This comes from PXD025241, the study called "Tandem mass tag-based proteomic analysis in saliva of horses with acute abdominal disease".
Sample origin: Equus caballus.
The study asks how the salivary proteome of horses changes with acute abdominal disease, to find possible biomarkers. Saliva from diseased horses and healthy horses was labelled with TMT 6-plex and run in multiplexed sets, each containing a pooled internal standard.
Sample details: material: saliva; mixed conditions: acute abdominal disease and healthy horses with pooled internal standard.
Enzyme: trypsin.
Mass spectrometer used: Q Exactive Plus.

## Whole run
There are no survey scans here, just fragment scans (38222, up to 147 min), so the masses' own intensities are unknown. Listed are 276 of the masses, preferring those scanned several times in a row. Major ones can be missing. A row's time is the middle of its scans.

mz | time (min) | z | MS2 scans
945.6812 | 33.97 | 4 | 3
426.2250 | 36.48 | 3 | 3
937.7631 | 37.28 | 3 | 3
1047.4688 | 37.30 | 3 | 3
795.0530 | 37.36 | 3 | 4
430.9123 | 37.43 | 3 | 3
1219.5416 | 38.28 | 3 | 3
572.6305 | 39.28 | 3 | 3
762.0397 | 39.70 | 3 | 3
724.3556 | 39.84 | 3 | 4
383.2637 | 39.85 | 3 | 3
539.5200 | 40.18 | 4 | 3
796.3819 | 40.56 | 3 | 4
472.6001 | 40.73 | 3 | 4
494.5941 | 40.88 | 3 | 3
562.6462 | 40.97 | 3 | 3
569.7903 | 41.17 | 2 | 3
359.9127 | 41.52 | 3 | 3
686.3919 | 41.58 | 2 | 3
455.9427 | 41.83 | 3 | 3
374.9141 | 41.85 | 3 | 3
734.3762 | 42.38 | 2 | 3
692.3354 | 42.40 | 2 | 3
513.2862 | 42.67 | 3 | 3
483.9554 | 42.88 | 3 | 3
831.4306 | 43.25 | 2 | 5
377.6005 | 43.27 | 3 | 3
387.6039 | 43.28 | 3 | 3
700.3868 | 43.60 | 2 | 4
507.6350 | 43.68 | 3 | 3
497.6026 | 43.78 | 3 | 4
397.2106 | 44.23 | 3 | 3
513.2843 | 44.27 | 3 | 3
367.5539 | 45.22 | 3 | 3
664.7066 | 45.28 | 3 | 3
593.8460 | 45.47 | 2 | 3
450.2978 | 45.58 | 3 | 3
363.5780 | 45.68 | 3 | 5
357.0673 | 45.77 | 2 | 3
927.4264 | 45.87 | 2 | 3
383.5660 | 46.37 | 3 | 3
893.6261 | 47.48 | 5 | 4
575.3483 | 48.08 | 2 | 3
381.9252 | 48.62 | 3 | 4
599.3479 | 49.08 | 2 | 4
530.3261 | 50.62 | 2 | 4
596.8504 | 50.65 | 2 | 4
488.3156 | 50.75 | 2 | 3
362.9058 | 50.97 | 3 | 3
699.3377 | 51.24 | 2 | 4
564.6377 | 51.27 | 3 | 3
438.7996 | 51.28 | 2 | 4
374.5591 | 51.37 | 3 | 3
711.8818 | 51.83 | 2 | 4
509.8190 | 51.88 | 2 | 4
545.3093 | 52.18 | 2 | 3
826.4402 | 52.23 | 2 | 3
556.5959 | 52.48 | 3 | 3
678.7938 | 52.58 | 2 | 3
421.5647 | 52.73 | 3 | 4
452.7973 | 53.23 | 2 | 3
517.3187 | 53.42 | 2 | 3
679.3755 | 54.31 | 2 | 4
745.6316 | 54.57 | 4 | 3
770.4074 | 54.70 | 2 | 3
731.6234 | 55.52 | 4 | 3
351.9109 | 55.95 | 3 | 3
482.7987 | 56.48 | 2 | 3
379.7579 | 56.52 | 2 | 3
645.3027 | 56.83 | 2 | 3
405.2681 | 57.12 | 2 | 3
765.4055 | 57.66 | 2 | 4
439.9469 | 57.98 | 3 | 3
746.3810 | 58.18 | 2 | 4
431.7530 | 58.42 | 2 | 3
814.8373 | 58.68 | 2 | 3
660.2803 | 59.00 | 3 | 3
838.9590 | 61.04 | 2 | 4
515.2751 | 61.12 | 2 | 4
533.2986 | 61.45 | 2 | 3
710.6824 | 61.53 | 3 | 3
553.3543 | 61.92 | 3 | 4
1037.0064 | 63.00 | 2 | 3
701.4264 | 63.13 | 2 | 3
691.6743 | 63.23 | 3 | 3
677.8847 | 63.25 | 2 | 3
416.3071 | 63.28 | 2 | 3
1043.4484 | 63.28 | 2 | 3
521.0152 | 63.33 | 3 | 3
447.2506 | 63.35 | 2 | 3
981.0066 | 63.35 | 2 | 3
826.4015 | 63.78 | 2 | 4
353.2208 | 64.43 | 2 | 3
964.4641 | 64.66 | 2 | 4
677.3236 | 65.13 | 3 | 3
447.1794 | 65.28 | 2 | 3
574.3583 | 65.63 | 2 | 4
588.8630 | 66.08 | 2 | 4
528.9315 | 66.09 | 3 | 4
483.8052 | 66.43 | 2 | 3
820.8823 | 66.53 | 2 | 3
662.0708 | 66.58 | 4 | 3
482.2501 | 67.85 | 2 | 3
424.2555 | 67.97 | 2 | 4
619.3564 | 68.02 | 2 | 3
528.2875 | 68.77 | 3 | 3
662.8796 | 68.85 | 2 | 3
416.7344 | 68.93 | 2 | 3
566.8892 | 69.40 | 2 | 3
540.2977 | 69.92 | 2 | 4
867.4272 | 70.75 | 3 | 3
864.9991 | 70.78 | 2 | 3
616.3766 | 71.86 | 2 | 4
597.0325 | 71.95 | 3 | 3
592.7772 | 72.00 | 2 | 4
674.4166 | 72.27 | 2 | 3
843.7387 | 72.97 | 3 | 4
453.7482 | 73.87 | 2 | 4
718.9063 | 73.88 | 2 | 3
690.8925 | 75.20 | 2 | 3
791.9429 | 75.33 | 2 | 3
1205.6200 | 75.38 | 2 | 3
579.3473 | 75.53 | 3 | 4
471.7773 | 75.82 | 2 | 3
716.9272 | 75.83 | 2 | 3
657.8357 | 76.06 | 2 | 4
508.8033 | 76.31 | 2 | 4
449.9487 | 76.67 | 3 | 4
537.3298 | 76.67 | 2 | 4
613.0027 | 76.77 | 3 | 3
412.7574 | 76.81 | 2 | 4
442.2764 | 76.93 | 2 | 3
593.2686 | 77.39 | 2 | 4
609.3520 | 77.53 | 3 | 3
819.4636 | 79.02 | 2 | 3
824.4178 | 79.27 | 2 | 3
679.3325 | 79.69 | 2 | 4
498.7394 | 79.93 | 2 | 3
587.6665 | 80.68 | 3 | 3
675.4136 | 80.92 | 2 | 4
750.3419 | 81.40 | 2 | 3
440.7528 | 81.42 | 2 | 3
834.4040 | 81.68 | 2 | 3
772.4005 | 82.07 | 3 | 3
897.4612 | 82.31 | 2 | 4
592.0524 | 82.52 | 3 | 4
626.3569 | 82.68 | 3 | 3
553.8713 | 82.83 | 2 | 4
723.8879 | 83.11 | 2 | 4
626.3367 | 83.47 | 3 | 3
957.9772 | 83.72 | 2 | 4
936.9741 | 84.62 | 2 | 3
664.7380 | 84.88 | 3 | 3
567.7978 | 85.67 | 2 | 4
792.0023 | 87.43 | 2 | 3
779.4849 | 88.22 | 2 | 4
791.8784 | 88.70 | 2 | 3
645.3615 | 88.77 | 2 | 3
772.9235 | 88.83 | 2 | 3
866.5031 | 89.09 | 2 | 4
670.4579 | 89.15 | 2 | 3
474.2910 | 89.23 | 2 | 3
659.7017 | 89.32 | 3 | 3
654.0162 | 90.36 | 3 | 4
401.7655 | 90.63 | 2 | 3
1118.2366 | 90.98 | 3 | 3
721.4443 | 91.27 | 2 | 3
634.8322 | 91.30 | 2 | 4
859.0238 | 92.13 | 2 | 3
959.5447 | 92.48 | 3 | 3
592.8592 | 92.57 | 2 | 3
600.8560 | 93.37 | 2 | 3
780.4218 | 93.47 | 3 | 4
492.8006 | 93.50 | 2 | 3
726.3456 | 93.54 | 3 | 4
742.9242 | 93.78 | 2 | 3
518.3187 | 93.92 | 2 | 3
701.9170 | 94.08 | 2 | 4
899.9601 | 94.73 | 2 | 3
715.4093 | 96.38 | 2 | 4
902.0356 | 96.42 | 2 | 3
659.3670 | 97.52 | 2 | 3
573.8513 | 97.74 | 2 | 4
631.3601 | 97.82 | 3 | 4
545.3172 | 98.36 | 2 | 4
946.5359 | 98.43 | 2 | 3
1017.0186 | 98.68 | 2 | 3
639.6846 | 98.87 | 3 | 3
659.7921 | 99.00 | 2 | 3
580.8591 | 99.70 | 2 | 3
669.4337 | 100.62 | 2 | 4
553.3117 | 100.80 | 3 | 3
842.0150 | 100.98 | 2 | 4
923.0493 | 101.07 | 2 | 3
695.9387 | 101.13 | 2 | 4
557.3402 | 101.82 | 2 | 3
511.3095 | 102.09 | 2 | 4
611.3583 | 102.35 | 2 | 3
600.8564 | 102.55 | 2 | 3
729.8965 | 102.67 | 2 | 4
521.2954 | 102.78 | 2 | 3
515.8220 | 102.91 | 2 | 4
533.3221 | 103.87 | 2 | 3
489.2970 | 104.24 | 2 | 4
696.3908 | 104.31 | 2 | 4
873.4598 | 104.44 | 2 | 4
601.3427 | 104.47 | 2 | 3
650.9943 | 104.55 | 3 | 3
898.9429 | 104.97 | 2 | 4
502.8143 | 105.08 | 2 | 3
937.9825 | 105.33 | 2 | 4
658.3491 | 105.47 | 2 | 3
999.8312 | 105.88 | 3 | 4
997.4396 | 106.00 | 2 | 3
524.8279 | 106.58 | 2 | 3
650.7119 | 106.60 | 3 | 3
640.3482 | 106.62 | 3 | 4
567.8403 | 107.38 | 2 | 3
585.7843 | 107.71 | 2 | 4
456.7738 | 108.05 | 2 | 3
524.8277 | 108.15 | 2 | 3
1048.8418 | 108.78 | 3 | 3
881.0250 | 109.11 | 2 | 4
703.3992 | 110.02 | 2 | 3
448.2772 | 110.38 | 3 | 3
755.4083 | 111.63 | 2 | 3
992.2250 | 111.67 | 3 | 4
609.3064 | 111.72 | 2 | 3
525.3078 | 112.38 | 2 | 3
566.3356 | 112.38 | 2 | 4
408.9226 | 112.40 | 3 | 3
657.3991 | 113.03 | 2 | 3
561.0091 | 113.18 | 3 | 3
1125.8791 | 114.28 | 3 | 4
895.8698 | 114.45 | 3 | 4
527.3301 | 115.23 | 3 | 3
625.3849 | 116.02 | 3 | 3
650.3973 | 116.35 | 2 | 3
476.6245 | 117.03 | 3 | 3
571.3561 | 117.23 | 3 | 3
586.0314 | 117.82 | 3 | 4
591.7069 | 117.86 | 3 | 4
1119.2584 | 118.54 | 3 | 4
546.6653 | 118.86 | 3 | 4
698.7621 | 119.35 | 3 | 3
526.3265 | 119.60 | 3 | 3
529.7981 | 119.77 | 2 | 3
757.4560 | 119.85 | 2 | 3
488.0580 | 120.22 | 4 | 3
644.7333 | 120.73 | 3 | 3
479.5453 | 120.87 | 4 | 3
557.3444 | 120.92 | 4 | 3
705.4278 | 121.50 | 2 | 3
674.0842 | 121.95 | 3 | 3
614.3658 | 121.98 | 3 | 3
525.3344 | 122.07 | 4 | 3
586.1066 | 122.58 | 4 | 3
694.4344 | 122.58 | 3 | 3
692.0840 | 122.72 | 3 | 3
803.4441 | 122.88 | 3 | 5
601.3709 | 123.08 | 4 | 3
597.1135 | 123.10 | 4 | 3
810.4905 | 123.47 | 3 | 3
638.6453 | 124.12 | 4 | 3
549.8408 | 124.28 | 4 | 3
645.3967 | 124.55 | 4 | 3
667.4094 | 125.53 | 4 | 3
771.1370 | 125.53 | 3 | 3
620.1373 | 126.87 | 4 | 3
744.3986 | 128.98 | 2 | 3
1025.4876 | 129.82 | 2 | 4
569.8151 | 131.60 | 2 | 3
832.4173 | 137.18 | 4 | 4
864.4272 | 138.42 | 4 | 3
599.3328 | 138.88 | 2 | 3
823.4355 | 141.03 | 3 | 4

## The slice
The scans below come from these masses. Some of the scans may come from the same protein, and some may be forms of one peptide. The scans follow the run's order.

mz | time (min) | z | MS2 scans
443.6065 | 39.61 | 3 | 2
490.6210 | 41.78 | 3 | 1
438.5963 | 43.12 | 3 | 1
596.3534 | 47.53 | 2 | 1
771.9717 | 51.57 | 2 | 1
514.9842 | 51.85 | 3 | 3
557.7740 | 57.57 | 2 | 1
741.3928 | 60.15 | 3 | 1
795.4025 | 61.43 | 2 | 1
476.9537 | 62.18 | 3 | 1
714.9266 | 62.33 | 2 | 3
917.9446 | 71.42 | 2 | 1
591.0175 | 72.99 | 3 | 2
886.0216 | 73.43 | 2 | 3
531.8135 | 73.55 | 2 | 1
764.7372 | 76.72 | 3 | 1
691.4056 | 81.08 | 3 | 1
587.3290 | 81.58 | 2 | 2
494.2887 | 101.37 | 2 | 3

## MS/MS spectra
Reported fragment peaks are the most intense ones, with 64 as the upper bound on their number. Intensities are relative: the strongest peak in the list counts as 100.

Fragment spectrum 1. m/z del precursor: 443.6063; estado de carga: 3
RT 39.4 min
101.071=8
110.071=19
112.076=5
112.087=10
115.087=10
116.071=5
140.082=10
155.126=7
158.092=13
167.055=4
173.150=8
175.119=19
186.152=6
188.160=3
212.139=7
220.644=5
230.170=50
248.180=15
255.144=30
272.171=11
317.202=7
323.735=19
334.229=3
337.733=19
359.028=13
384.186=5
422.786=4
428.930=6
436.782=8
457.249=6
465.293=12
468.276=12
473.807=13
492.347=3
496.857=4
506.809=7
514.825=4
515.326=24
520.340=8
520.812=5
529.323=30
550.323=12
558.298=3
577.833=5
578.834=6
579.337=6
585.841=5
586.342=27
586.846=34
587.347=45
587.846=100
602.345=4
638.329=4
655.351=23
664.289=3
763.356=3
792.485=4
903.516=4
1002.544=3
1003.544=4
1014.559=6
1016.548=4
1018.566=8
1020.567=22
Suggested sequence: [+229.1629]-SK[+229.1629]PTGQPR - 99%
Source protein: a variant or close relative of Immunoglobulin heavy constant mu (IGHM, H9GZQ9)
Ions assigned:
175.119 → y1
272.171 → y2
457.249 → y4
558.298 → y5
655.351 → y6
506.809 → y7^2
317.202 → b1
337.733 → b2^2
436.782 → b4^2
465.293 → b5^2
529.323 → b6^2
158.092 → y1-NH3
255.144 → y2-NH3
638.329 → y6-NH3
520.812 → b6-NH3^2
384.186 → int(PTGQ)
101.071 → imm(Q)
112.087 → imm(R-NH3)
230.170 → whole tag

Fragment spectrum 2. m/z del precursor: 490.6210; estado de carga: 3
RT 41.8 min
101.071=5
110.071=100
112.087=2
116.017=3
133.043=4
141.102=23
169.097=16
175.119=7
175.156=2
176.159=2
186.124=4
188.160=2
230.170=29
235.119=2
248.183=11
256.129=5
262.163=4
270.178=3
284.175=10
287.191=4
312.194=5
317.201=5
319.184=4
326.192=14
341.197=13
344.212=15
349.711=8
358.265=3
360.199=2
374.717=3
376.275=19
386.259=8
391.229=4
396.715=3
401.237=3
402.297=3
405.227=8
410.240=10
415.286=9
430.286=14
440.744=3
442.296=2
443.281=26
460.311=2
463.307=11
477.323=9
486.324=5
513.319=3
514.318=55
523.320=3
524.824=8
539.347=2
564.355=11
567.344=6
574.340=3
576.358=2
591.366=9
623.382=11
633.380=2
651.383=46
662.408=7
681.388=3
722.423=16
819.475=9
Suggested sequence: [+229.1629]-NVAHPASSTK[+229.1629] - 99%
Source protein: a variant or close relative of Immunoglobulin heavy constant mu (IGHM, H9GZQ9)
Ions assigned:
376.275 → y1
477.323 → y2
564.355 → y3
722.423 → y5
344.212 → b1
443.281 → b2
514.318 → b3
651.383 → b4
326.192 → b4^2
374.717 → b5^2
410.240 → b6^2
358.265 → y1-H2O
633.380 → y4-H2O
415.286 → a2
486.324 → a3
623.382 → a4
141.102 → int(PA-CO)
169.097 → int(PA)
235.119 → int(HP)
256.129 → int(PAS)
405.227 → int(VAHP)
110.071 → imm(H)
230.170 → whole tag

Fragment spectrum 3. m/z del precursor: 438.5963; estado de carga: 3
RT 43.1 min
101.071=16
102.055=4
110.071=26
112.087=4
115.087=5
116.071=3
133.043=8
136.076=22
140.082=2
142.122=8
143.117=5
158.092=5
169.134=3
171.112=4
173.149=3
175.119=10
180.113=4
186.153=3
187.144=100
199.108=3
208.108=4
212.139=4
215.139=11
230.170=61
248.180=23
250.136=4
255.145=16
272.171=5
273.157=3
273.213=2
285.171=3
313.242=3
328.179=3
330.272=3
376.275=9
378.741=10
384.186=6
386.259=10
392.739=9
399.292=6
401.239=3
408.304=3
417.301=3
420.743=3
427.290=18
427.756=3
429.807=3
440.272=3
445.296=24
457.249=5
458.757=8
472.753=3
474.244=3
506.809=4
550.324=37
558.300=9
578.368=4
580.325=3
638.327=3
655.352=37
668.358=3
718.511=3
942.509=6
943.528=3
Relative to scan 1, this peptide measures about 15.03 Da lighter. The peaks in common include that scan's y1, y2, y4, y5, y6 and y7^2.
Suggested sequence: TISK[+229.1629]PTGQPR - 99%
Source protein: a variant or close relative of Immunoglobulin heavy constant mu (IGHM, H9GZQ9)
Ions assigned:
175.119 → y1
272.171 → y2
457.249 → y4
558.300 → y5
655.352 → y6
328.179 → y6^2
506.809 → y7^2
550.324 → y8^2
215.139 → b2
378.741 → b5^2
158.092 → y1-NH3
255.145 → y2-NH3
638.327 → y6-NH3
187.144 → a2
171.112 → int(PT-CO)
199.108 → int(PT)
384.186 → int(PTGQ)
417.301 → int(SK[+229.1629]-CO)
427.290 → int(SK[+229.1629]-H2O)
445.296 → int(SK[+229.1629])
101.071 → imm(Q)
112.087 → imm(R-NH3)
230.170 → whole tag

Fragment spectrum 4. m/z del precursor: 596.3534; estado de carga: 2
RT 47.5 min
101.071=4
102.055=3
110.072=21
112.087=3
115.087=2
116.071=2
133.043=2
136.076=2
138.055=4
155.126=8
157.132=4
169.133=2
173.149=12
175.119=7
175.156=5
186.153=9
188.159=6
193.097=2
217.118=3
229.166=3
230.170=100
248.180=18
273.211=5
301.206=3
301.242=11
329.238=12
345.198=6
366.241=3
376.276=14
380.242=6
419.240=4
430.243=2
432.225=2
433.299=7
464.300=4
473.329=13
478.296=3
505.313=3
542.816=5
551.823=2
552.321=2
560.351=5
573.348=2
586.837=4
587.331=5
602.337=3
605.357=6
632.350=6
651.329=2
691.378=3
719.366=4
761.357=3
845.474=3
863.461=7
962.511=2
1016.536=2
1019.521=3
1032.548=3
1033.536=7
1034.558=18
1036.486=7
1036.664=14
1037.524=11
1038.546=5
Suggested sequence: [+229.1629]-VSSESPK[+229.1629] - 95%
Source protein: Immunoglobulin heavy constant mu (IGHM, H9GZQ9)
Ions assigned:
376.276 → y1
473.329 → y2
560.351 → y3
345.198 → y4^2
863.461 → y6
329.238 → b1
632.350 → b4
719.366 → b5
301.242 → a1
691.378 → a5
102.055 → imm(E)
230.170 → whole tag

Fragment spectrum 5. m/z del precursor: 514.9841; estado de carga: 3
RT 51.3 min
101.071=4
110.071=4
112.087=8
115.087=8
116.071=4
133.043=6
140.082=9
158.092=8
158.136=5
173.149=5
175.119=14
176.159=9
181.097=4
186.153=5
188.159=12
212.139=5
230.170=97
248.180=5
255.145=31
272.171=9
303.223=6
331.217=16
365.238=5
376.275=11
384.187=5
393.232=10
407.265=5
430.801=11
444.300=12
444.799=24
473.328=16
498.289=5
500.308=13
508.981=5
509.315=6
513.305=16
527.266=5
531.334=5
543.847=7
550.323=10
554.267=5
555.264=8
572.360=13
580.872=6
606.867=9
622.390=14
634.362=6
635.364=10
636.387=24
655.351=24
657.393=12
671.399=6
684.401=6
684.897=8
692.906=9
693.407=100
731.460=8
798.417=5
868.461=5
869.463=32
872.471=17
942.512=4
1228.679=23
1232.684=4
Compared with scan 3, the neutral mass is about 229.16 Da heavier. Shared peaks include that scan's y1, y2, y6 and y8^2. Shifted by that mass: that scan's b2 to 444.300.
Suggested sequence: [+229.1629]-TISK[+229.1629]PTGQPR - 99%
Source protein: a variant or close relative of Immunoglobulin heavy constant mu (IGHM, H9GZQ9)
Ions assigned:
175.119 → y1
272.171 → y2
655.351 → y6
550.323 → y8^2
606.867 → y9^2
331.217 → b1
444.300 → b2
531.334 → b3
444.799 → b4^2
543.847 → b6^2
572.360 → b7^2
636.387 → b8^2
158.092 → y1-NH3
255.145 → y2-NH3
498.289 → y7-NH3^2
303.223 → a1
508.981 → precursor-H2O^3
384.187 → int(PTGQ)
101.071 → imm(Q)
112.087 → imm(R-NH3)
230.170 → whole tag
509.315 → precursor-H2O^3+i

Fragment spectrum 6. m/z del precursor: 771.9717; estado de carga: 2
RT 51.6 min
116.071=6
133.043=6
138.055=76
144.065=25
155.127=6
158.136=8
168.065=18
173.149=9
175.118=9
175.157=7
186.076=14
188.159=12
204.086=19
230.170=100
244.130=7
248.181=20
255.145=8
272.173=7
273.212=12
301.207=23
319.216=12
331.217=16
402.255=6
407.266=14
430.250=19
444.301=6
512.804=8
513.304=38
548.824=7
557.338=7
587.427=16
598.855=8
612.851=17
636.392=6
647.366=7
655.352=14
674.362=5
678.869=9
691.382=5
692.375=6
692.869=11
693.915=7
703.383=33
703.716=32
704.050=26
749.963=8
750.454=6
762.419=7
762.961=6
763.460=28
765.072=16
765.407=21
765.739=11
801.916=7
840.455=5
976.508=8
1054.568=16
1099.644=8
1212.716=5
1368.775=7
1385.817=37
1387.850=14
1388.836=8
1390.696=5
Same neutral mass as scan 5, in a different charge state and at about the same time. Shared peaks include scan 5's b1, b2, b8^2, y1, y2 and y6.
Suggested sequence: [+229.1629]-TISK[+229.1629]PTGQPR - 70%
Source protein: a variant or close relative of Immunoglobulin heavy constant mu (IGHM, H9GZQ9), if the peptide is right
Ions assigned:
175.118 → y1
272.173 → y2
655.352 → y6
1099.644 → y8
1212.716 → y9
331.217 → b1
444.301 → b2
636.392 → b8^2
255.145 → y2-NH3
762.961 → precursor-H2O^2
763.460 → precursor-NH3^2
230.170 → whole tag

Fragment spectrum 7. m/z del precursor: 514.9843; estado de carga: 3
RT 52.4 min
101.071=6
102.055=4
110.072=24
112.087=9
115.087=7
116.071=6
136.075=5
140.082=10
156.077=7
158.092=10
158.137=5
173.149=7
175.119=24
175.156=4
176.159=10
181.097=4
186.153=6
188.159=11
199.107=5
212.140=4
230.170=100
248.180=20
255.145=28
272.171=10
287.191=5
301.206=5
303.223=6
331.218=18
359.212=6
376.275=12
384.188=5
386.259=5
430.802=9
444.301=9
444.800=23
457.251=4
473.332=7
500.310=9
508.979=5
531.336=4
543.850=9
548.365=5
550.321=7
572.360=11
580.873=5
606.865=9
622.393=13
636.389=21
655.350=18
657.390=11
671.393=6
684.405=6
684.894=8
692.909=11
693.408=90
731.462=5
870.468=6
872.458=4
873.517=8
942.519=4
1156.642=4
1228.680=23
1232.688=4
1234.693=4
Same precursor as scan 5. Shared peaks include scan 5's b6^2, b7^2, b8^2, y1, y2, y6, y8^2 and y9^2.
Suggested sequence: [+229.1629]-TISK[+229.1629]PTGQPR - 99%
Source protein: a variant or close relative of Immunoglobulin heavy constant mu (IGHM, H9GZQ9)
Ions assigned:
175.119 → y1
272.171 → y2
457.251 → y4
655.350 → y6
550.321 → y8^2
606.865 → y9^2
331.218 → b1
444.301 → b2
531.336 → b3
444.800 → b4^2
543.850 → b6^2
572.360 → b7^2
636.389 → b8^2
158.092 → y1-NH3
255.145 → y2-NH3
303.223 → a1
508.979 → precursor-H2O^3
384.188 → int(PTGQ)
101.071 → imm(Q)
112.087 → imm(R-NH3)
230.170 → whole tag

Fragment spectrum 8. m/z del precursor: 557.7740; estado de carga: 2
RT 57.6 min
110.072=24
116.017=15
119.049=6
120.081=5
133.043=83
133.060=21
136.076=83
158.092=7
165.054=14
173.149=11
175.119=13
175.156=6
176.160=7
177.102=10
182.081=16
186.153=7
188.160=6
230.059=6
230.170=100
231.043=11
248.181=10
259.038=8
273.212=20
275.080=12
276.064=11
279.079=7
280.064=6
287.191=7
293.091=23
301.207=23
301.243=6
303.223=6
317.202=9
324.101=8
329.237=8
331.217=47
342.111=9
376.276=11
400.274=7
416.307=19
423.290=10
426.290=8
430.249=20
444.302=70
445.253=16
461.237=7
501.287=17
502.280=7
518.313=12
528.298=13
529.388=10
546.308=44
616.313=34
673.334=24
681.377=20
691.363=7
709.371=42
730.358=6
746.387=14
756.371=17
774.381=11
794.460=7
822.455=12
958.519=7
Suggested sequence: [+229.1629]-SQTYIC[+57.0215]N - 99%
Source protein: a variant or close relative of Immunoglobulin heavy constant mu (IGHM, H9GZQ9)
Ions assigned:
133.060 → y1
293.091 → y2
317.202 → b1
546.308 → b3
709.371 → b4
822.455 → b5
275.080 → y2-H2O
276.064 → y2-NH3
528.298 → b3-H2O
691.363 → b4-H2O
518.313 → a3
681.377 → a4
794.460 → a5
133.043 → imm(C(cam))
136.076 → imm(Y)
230.170 → whole tag

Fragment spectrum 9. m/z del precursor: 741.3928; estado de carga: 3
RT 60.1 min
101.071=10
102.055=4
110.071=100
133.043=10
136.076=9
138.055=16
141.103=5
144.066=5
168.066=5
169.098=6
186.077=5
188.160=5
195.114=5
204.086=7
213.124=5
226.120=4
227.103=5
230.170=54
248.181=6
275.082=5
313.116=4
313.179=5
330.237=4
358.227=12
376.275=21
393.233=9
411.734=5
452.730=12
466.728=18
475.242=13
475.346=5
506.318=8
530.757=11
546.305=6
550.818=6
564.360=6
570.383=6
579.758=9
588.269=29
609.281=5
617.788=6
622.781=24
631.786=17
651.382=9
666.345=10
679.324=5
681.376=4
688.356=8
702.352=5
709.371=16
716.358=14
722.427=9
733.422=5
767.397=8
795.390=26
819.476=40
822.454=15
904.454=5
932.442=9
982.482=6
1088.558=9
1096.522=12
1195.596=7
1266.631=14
Relative to scan 2, this peptide measures about 752.32 Da heavier. Shared peaks include scan 2's y1, y3 and y5. Moved by the same mass, divided by the ion's charge: that scan's b1 to 1096.522 (b7 here), b2 to 1195.596 (b8 here), b3 to 1266.631 (b9 here), b4^2 to 702.352 (b10^2 here).
Suggested sequence: [+229.1629]-SQTYIC[+57.0215]NVAHPASSTK[+229.1629] - 99%
Source protein: a variant or close relative of Immunoglobulin heavy constant mu (IGHM, H9GZQ9)
Ions assigned:
376.275 → y1
564.360 → y3
651.382 → y4
722.427 → y5
819.476 → y6
546.305 → b3
709.371 → b4
822.454 → b5
982.482 → b6
1096.522 → b7
1195.596 → b8
1266.631 → b9
702.352 → b10^2
681.376 → a4
101.071 → imm(Q)
110.071 → imm(H)
133.043 → imm(C(cam))
136.076 → imm(Y)
230.170 → whole tag

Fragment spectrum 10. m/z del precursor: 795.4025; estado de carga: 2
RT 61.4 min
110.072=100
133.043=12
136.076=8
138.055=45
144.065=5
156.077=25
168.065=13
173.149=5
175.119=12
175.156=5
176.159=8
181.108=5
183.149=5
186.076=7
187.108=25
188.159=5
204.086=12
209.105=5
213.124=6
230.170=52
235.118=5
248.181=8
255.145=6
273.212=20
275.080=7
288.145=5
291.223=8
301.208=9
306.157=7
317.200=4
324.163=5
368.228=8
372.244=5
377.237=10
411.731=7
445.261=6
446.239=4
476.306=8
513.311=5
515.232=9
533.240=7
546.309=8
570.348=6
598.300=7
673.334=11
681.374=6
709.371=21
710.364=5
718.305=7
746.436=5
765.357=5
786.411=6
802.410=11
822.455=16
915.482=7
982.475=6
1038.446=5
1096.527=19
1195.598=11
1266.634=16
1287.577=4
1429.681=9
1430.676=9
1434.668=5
Compared with scan 8, the neutral mass is about 475.26 Da heavier. Shared peaks include that scan's b1, b3, b4 and b5.
Suggested sequence: [+229.1629]-SQTYIC[+57.0215]NVAHPA - 99%
Source protein: a variant or close relative of Immunoglobulin heavy constant mu (IGHM, H9GZQ9)
Ions assigned:
187.108 → y2
324.163 → y3
317.200 → b1
445.261 → b2
546.309 → b3
709.371 → b4
822.455 → b5
1096.527 → b7
1195.598 → b8
1266.634 → b9
306.157 → y3-H2O
681.374 → a4
110.072 → imm(H)
133.043 → imm(C(cam))
136.076 → imm(Y)
230.170 → whole tag

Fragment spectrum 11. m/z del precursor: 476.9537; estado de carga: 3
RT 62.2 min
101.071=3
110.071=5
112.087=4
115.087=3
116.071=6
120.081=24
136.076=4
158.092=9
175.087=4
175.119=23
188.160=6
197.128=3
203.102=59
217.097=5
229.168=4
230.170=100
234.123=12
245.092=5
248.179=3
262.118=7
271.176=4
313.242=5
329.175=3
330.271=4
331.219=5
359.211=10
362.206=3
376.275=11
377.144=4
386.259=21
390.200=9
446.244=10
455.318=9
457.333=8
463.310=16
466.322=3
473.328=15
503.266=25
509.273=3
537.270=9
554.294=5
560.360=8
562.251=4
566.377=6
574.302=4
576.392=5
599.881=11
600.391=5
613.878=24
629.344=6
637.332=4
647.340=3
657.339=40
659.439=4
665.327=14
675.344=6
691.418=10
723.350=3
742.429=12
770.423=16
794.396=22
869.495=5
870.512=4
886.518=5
Suggested sequence: [+229.1629]-ESGPGLVK[+229.1629]PS - 99%
Source protein: Immunoglobulin heavy constant mu (IGHM, H9GZQ9)
Ions assigned:
203.102 → y2
560.360 → y3
359.211 → b1
446.244 → b2
503.266 → b3
657.339 → b5
770.423 → b6
869.495 → b7
613.878 → b8^2
331.219 → a1
629.344 → a5
742.429 → a6
230.170 → whole tag

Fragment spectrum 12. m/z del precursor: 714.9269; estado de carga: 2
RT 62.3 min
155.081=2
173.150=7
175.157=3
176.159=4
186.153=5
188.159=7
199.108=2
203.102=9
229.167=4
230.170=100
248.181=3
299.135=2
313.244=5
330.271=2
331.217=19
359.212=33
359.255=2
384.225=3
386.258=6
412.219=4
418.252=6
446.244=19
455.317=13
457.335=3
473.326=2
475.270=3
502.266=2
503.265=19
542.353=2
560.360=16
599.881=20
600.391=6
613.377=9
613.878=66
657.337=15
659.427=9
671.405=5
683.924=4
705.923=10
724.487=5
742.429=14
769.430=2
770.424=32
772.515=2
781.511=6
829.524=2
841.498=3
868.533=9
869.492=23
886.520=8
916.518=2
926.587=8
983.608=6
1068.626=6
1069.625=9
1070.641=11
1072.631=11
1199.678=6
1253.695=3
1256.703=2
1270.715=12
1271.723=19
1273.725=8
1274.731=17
The same neutral mass as scan 11, at another charge and at about the same time. Shared peaks include that scan's b2, b3, b5, b6, b7, b8^2, y2 and y3.
Suggested sequence: [+229.1629]-ESGPGLVK[+229.1629]PS - 99%
Source protein: Immunoglobulin heavy constant mu (IGHM, H9GZQ9)
Ions assigned:
203.102 → y2
560.360 → y3
659.427 → y4
772.515 → y5
926.587 → y7
983.608 → y8
1070.641 → y9
359.212 → b1
446.244 → b2
503.265 → b3
657.337 → b5
770.424 → b6
869.492 → b7
613.878 → b8^2
542.353 → y3-H2O
331.217 → a1
418.252 → a2
475.270 → a3
742.429 → a6
841.498 → a7
705.923 → precursor-H2O^2
155.081 → int(GP)
299.135 → int(SGPG)
455.317 → int(K[+229.1629]P)
457.335 → int(VK[+229.1629])
724.487 → int(PGLVK[+229.1629])
230.170 → whole tag

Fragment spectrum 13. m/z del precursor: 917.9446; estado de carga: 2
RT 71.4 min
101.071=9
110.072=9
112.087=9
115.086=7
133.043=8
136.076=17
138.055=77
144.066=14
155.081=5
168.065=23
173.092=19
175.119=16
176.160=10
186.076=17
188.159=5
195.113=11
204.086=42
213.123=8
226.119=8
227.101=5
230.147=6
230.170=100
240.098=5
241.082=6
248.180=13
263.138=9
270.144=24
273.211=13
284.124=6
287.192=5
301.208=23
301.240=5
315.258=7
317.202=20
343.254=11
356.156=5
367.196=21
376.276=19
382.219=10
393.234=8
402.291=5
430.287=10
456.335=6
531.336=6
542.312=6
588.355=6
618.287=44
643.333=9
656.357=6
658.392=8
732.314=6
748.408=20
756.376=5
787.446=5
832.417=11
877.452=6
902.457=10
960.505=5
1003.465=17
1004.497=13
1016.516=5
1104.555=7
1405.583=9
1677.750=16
Suggested sequence: [+229.1629]-SLTGEDTAVYYC[+57.0215]AR - 85%
Source protein: Immunoglobulin heavy constant mu (IGHM, H9GZQ9)
Ions assigned:
175.119 → y1
732.314 → y5
1003.465 → y8
317.202 → b1
430.287 → b2
531.336 → b3
588.355 → b4
832.417 → b6
1004.497 → b8
402.291 → a2
112.087 → imm(R-NH3)
133.043 → imm(C(cam))
136.076 → imm(Y)
230.170 → whole tag

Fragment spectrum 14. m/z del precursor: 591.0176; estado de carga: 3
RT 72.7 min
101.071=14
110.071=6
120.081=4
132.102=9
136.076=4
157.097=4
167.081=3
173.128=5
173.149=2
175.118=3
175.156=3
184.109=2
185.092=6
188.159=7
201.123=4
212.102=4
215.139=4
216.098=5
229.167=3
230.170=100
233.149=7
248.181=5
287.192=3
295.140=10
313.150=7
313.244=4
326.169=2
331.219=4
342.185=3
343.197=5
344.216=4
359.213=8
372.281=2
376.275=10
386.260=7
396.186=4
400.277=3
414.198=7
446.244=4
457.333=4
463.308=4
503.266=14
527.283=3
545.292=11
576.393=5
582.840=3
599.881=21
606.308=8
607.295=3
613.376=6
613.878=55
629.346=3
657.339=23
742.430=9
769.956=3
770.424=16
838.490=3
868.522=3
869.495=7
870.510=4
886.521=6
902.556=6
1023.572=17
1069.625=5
Against scan 11, this peptide measures about 342.19 Da heavier. Shared peaks include that scan's b1, b2, b3, b5, b6, b7 and b8^2. Moved by the same mass: that scan's y2 to 545.292 (y5 here), y3 to 902.556 (y6 here).
Suggested sequence: [+229.1629]-ESGPGLVK[+229.1629]PSQTL - 99%
Source protein: Immunoglobulin heavy constant mu (IGHM, H9GZQ9)
Ions assigned:
132.102 → y1
233.149 → y2
545.292 → y5
902.556 → y6
359.213 → b1
446.244 → b2
503.266 → b3
657.339 → b5
770.424 → b6
869.495 → b7
613.878 → b8^2
769.956 → b11^2
215.139 → y2-H2O
343.197 → y3-H2O
527.283 → y5-H2O
331.219 → a1
629.346 → a5
742.430 → a6
212.102 → int(GPG)
295.140 → int(PSQ-H2O)
313.150 → int(PSQ)
414.198 → int(PSQT)
101.071 → imm(Q)
230.170 → whole tag

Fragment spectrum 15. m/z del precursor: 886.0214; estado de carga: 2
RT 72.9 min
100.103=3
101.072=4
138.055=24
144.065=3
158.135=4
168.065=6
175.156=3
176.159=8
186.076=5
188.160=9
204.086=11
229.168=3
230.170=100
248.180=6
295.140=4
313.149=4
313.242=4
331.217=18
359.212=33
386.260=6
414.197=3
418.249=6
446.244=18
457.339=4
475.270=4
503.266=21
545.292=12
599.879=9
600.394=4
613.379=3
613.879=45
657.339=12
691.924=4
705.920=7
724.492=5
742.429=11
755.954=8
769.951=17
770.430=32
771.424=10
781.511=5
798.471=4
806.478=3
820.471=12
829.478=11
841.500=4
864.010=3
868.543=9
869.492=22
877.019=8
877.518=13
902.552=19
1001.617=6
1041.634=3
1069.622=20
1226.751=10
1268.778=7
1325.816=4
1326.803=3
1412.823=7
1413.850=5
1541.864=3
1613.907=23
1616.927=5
Same neutral mass as scan 14, at another charge and at about the same time. Recurring here: scan 14's b3, b5, b6, b7, b8^2, b11^2, y5 and y6.
Suggested sequence: [+229.1629]-ESGPGLVK[+229.1629]PSQTL - 99%
Source protein: Immunoglobulin heavy constant mu (IGHM, H9GZQ9)
Ions assigned:
545.292 → y5
902.552 → y6
1001.617 → y7
1268.778 → y10
1412.823 → y12
359.212 → b1
446.244 → b2
503.266 → b3
657.339 → b5
770.430 → b6
869.492 → b7
1226.751 → b8
613.879 → b8^2
705.920 → b10^2
769.951 → b11^2
820.471 → b12^2
331.217 → a1
418.249 → a2
475.270 → a3
742.429 → a6
841.500 → a7
877.019 → precursor-H2O^2
295.140 → int(PSQ-H2O)
313.149 → int(PSQ)
414.197 → int(PSQT)
724.492 → int(PGLVK[+229.1629])
101.072 → imm(Q)
230.170 → whole tag
877.518 → precursor-H2O^2+i

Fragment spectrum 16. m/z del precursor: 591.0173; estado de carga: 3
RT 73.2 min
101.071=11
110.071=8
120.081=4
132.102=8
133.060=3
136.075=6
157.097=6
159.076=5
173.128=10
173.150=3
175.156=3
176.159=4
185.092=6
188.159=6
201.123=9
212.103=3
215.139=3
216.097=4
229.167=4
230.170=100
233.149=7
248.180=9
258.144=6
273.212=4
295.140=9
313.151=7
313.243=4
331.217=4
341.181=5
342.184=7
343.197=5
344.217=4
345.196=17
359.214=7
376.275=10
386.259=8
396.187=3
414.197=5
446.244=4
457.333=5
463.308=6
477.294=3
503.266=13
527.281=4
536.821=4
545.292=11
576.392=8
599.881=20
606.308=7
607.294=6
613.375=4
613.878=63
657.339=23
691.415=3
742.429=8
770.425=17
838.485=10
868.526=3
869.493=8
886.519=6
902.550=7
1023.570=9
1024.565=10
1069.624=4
The same precursor as scan 14. The peaks in common include that scan's b5, b6, b7, b8^2, y1, y2, y5 and y6.
Suggested sequence: [+229.1629]-ESGPGLVK[+229.1629]PSQTL - 99%
Source protein: Immunoglobulin heavy constant mu (IGHM, H9GZQ9)
Ions assigned:
132.102 → y1
233.149 → y2
545.292 → y5
902.550 → y6
359.214 → b1
446.244 → b2
503.266 → b3
657.339 → b5
770.425 → b6
869.493 → b7
613.878 → b8^2
215.139 → y2-H2O
343.197 → y3-H2O
527.281 → y5-H2O
331.217 → a1
742.429 → a6
212.103 → int(GPG)
295.140 → int(PSQ-H2O)
313.151 → int(PSQ)
414.197 → int(PSQT)
101.071 → imm(Q)
230.170 → whole tag

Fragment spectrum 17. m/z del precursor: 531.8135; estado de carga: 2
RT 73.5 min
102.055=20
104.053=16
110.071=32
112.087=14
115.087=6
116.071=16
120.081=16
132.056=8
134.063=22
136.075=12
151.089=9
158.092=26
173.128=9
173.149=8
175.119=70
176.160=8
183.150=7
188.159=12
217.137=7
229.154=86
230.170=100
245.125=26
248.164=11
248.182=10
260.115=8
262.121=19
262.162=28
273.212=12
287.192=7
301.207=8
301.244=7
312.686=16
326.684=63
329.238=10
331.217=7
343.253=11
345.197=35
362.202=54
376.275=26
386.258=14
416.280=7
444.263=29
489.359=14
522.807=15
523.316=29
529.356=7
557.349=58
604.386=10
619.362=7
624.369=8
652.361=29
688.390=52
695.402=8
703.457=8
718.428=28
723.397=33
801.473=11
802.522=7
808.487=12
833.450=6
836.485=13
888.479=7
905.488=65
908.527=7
Suggested sequence: [+229.1629]-DVLMISR - 99%
Source protein: a variant or close relative of Immunoglobulin heavy constant mu (IGHM, H9GZQ9)
Ions assigned:
175.119 → y1
619.362 → y5
718.428 → y6
345.197 → b1
444.263 → b2
557.349 → b3
688.390 → b4
801.473 → b5
158.092 → y1-NH3
245.125 → y2-NH3
529.356 → a3
522.807 → precursor-H2O^2
104.053 → imm(M)
112.087 → imm(R-NH3)
230.170 → whole tag

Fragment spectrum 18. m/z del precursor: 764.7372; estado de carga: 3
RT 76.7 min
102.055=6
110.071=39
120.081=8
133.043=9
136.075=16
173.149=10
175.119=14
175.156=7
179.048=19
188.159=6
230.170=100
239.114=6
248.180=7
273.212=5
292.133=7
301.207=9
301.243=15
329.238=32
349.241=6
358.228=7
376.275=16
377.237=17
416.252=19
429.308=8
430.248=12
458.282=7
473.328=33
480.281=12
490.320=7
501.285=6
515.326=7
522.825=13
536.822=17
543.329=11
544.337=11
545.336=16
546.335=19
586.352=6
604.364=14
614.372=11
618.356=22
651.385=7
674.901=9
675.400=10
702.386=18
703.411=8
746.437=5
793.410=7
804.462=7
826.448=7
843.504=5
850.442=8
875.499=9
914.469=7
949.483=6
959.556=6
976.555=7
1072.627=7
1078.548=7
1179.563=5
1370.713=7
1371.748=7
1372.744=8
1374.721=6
Suggested sequence: [+229.1629]-WYVDGVETHTATTEPK[+229.1629] - 99%
Source protein: a variant or close relative of Immunoglobulin heavy constant mu (IGHM, H9GZQ9)
Ions assigned:
376.275 → y1
473.328 → y2
703.411 → y4
804.462 → y5
875.499 → y6
976.555 → y7
416.252 → b1
793.410 → b4
850.442 → b5
949.483 → b6
1078.548 → b7
102.055 → imm(E)
110.071 → imm(H)
136.075 → imm(Y)
230.170 → whole tag

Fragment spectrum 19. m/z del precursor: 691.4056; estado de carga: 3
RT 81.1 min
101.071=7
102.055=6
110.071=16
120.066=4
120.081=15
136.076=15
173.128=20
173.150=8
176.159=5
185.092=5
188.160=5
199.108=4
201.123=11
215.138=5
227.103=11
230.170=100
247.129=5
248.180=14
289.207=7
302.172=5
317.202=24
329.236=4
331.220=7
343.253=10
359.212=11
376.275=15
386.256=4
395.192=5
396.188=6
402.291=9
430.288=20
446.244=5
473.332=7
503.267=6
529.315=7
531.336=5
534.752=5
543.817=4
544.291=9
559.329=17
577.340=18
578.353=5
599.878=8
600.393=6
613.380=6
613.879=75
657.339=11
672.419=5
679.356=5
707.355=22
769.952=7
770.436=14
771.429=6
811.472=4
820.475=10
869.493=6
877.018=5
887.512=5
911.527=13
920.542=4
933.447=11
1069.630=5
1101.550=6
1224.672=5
Against scan 14, the neutral mass is about 301.16 Da heavier. Recurring here: scan 14's b1, b2, b3, b5, b6, b7, b8^2 and b11^2.
Suggested sequence: [+229.1629]-ESGPGLVK[+229.1629]PSQTLSLT - 99%
Source protein: Immunoglobulin heavy constant mu (IGHM, H9GZQ9)
Ions assigned:
120.066 → y1
359.212 → b1
446.244 → b2
503.267 → b3
657.339 → b5
770.436 → b6
869.493 → b7
613.879 → b8^2
769.952 → b11^2
820.475 → b12^2
877.018 → b13^2
920.542 → b14^2
102.055 → y1-H2O
215.138 → y2-H2O
302.172 → y3-H2O
811.472 → b12-H2O^2
911.527 → b14-H2O^2
331.220 → a1
101.071 → imm(Q)
230.170 → whole tag

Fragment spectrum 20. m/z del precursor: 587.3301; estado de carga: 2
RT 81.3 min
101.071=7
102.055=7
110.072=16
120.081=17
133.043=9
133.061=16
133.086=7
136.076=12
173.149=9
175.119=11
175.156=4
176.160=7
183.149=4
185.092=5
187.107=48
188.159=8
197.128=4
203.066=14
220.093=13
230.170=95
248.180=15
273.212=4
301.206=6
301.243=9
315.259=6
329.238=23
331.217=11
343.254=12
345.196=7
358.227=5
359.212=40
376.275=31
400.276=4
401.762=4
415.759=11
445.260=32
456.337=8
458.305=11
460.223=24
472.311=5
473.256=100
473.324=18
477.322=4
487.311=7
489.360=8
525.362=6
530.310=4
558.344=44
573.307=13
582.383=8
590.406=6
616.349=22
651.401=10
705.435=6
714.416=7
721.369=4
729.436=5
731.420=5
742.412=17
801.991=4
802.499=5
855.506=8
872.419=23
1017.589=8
Suggested sequence: [+229.1629]-VPVGC[+57.0215]LVSN - 90%
Source protein: Immunoglobulin heavy constant mu (IGHM, H9GZQ9)
Ions assigned:
133.061 → y1
220.093 → y2
329.238 → b1
525.362 → b3
582.383 → b4
742.412 → b5
855.506 → b6
203.066 → y2-NH3
301.243 → a1
714.416 → a5
133.043 → imm(C(cam))
230.170 → whole tag

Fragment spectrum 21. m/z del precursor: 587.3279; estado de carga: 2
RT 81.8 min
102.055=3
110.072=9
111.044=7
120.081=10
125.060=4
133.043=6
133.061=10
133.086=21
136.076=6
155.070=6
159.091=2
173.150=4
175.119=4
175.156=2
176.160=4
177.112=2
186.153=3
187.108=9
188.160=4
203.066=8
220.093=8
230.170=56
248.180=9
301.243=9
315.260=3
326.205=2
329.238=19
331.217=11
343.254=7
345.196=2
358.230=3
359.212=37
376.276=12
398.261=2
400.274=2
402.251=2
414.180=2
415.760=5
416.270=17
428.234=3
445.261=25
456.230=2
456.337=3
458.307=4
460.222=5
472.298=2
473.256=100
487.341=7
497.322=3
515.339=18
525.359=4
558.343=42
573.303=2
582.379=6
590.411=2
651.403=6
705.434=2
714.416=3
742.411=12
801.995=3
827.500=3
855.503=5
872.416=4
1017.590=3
Same precursor as scan 20. Recurring here: scan 20's b1, b3, b4, b5, y1 and y2.
Suggested sequence: [+229.1629]-VPVGC[+57.0215]LVSN - 90%
Source protein: Immunoglobulin heavy constant mu (IGHM, H9GZQ9)
Ions assigned:
133.061 → y1
220.093 → y2
329.238 → b1
525.359 → b3
582.379 → b4
742.411 → b5
203.066 → y2-NH3
301.243 → a1
714.416 → a5
133.043 → imm(C(cam))
230.170 → whole tag

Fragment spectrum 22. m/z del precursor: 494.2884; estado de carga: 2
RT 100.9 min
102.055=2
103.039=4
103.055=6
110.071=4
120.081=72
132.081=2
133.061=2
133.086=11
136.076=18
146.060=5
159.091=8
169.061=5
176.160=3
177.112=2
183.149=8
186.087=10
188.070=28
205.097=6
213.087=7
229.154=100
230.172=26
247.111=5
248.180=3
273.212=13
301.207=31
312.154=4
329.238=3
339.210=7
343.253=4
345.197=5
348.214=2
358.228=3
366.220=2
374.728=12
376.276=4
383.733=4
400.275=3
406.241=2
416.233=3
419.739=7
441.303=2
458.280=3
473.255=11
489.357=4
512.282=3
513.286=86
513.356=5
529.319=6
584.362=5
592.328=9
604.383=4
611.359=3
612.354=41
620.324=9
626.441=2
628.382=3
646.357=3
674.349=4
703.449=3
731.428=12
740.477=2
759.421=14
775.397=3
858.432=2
Suggested sequence: [+229.1629]-APDVFPL - 80%
Source protein: Immunoglobulin heavy constant mu (IGHM, H9GZQ9), if the peptide is right
Ions assigned:
229.154 → y2
301.207 → b1
513.286 → b3
612.354 → b4
759.421 → b5
273.212 → a1
584.362 → a4
731.428 → a5
213.087 → int(PD)
312.154 → int(PDV)
120.081 → imm(F)
230.172 → whole tag

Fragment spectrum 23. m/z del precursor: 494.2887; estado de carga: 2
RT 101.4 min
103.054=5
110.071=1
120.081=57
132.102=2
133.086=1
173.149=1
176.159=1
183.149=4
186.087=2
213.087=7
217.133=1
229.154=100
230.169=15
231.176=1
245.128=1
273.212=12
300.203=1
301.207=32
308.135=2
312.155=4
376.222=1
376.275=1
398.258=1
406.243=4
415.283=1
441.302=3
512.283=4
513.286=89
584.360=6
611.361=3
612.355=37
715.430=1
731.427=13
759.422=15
Suggested sequence: [+229.1629]-APDVFPL - 99%
Source protein: Immunoglobulin heavy constant mu (IGHM, H9GZQ9)
Ions assigned:
132.102 → y1
229.154 → y2
376.222 → y3
301.207 → b1
398.258 → b2
513.286 → b3
612.355 → b4
759.422 → b5
273.212 → a1
584.360 → a4
731.427 → a5
213.087 → int(PD)
217.133 → int(FP-CO)
245.128 → int(FP)
312.155 → int(PDV)
120.081 → imm(F)
230.169 → whole tag

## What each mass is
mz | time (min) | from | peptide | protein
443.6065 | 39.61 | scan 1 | [+229.1629]-SK[+229.1629]PTGQPR | a variant or close relative of IGHM
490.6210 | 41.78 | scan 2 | [+229.1629]-NVAHPASSTK[+229.1629] | a variant or close relative of IGHM
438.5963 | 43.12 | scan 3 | TISK[+229.1629]PTGQPR | a variant or close relative of IGHM
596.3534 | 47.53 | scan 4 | [+229.1629]-VSSESPK[+229.1629] | IGHM
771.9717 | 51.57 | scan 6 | [+229.1629]-TISK[+229.1629]PTGQPR (uncertain) | a variant or close relative of IGHM, if the peptide is right
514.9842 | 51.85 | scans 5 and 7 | [+229.1629]-TISK[+229.1629]PTGQPR | a variant or close relative of IGHM
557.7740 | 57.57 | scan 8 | [+229.1629]-SQTYIC[+57.0215]N | a variant or close relative of IGHM
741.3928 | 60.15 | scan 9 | [+229.1629]-SQTYIC[+57.0215]NVAHPASSTK[+229.1629] | a variant or close relative of IGHM
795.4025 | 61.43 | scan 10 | [+229.1629]-SQTYIC[+57.0215]NVAHPA | a variant or close relative of IGHM
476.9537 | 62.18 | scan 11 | [+229.1629]-ESGPGLVK[+229.1629]PS | IGHM
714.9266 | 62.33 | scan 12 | [+229.1629]-ESGPGLVK[+229.1629]PS | IGHM
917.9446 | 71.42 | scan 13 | [+229.1629]-SLTGEDTAVYYC[+57.0215]AR | IGHM
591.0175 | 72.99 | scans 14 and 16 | [+229.1629]-ESGPGLVK[+229.1629]PSQTL | IGHM
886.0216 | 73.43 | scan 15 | [+229.1629]-ESGPGLVK[+229.1629]PSQTL | IGHM
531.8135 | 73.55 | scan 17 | [+229.1629]-DVLMISR | a variant or close relative of IGHM
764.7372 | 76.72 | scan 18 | [+229.1629]-WYVDGVETHTATTEPK[+229.1629] | a variant or close relative of IGHM
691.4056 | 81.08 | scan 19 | [+229.1629]-ESGPGLVK[+229.1629]PSQTLSLT | IGHM
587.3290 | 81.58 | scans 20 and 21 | [+229.1629]-VPVGC[+57.0215]LVSN | IGHM
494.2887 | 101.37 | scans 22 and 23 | [+229.1629]-APDVFPL | IGHM

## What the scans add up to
- Scans 1, 2, 3, 4, 5, 7, 8, 9, 10, 11, 12, 13, 14, 15, 16, 17, 18, 19, 20, 21 and 23: 15 peptides of Immunoglobulin heavy constant mu (IGHM, H9GZQ9) or of its close relatives. Scans 6 and 22 may belong here too.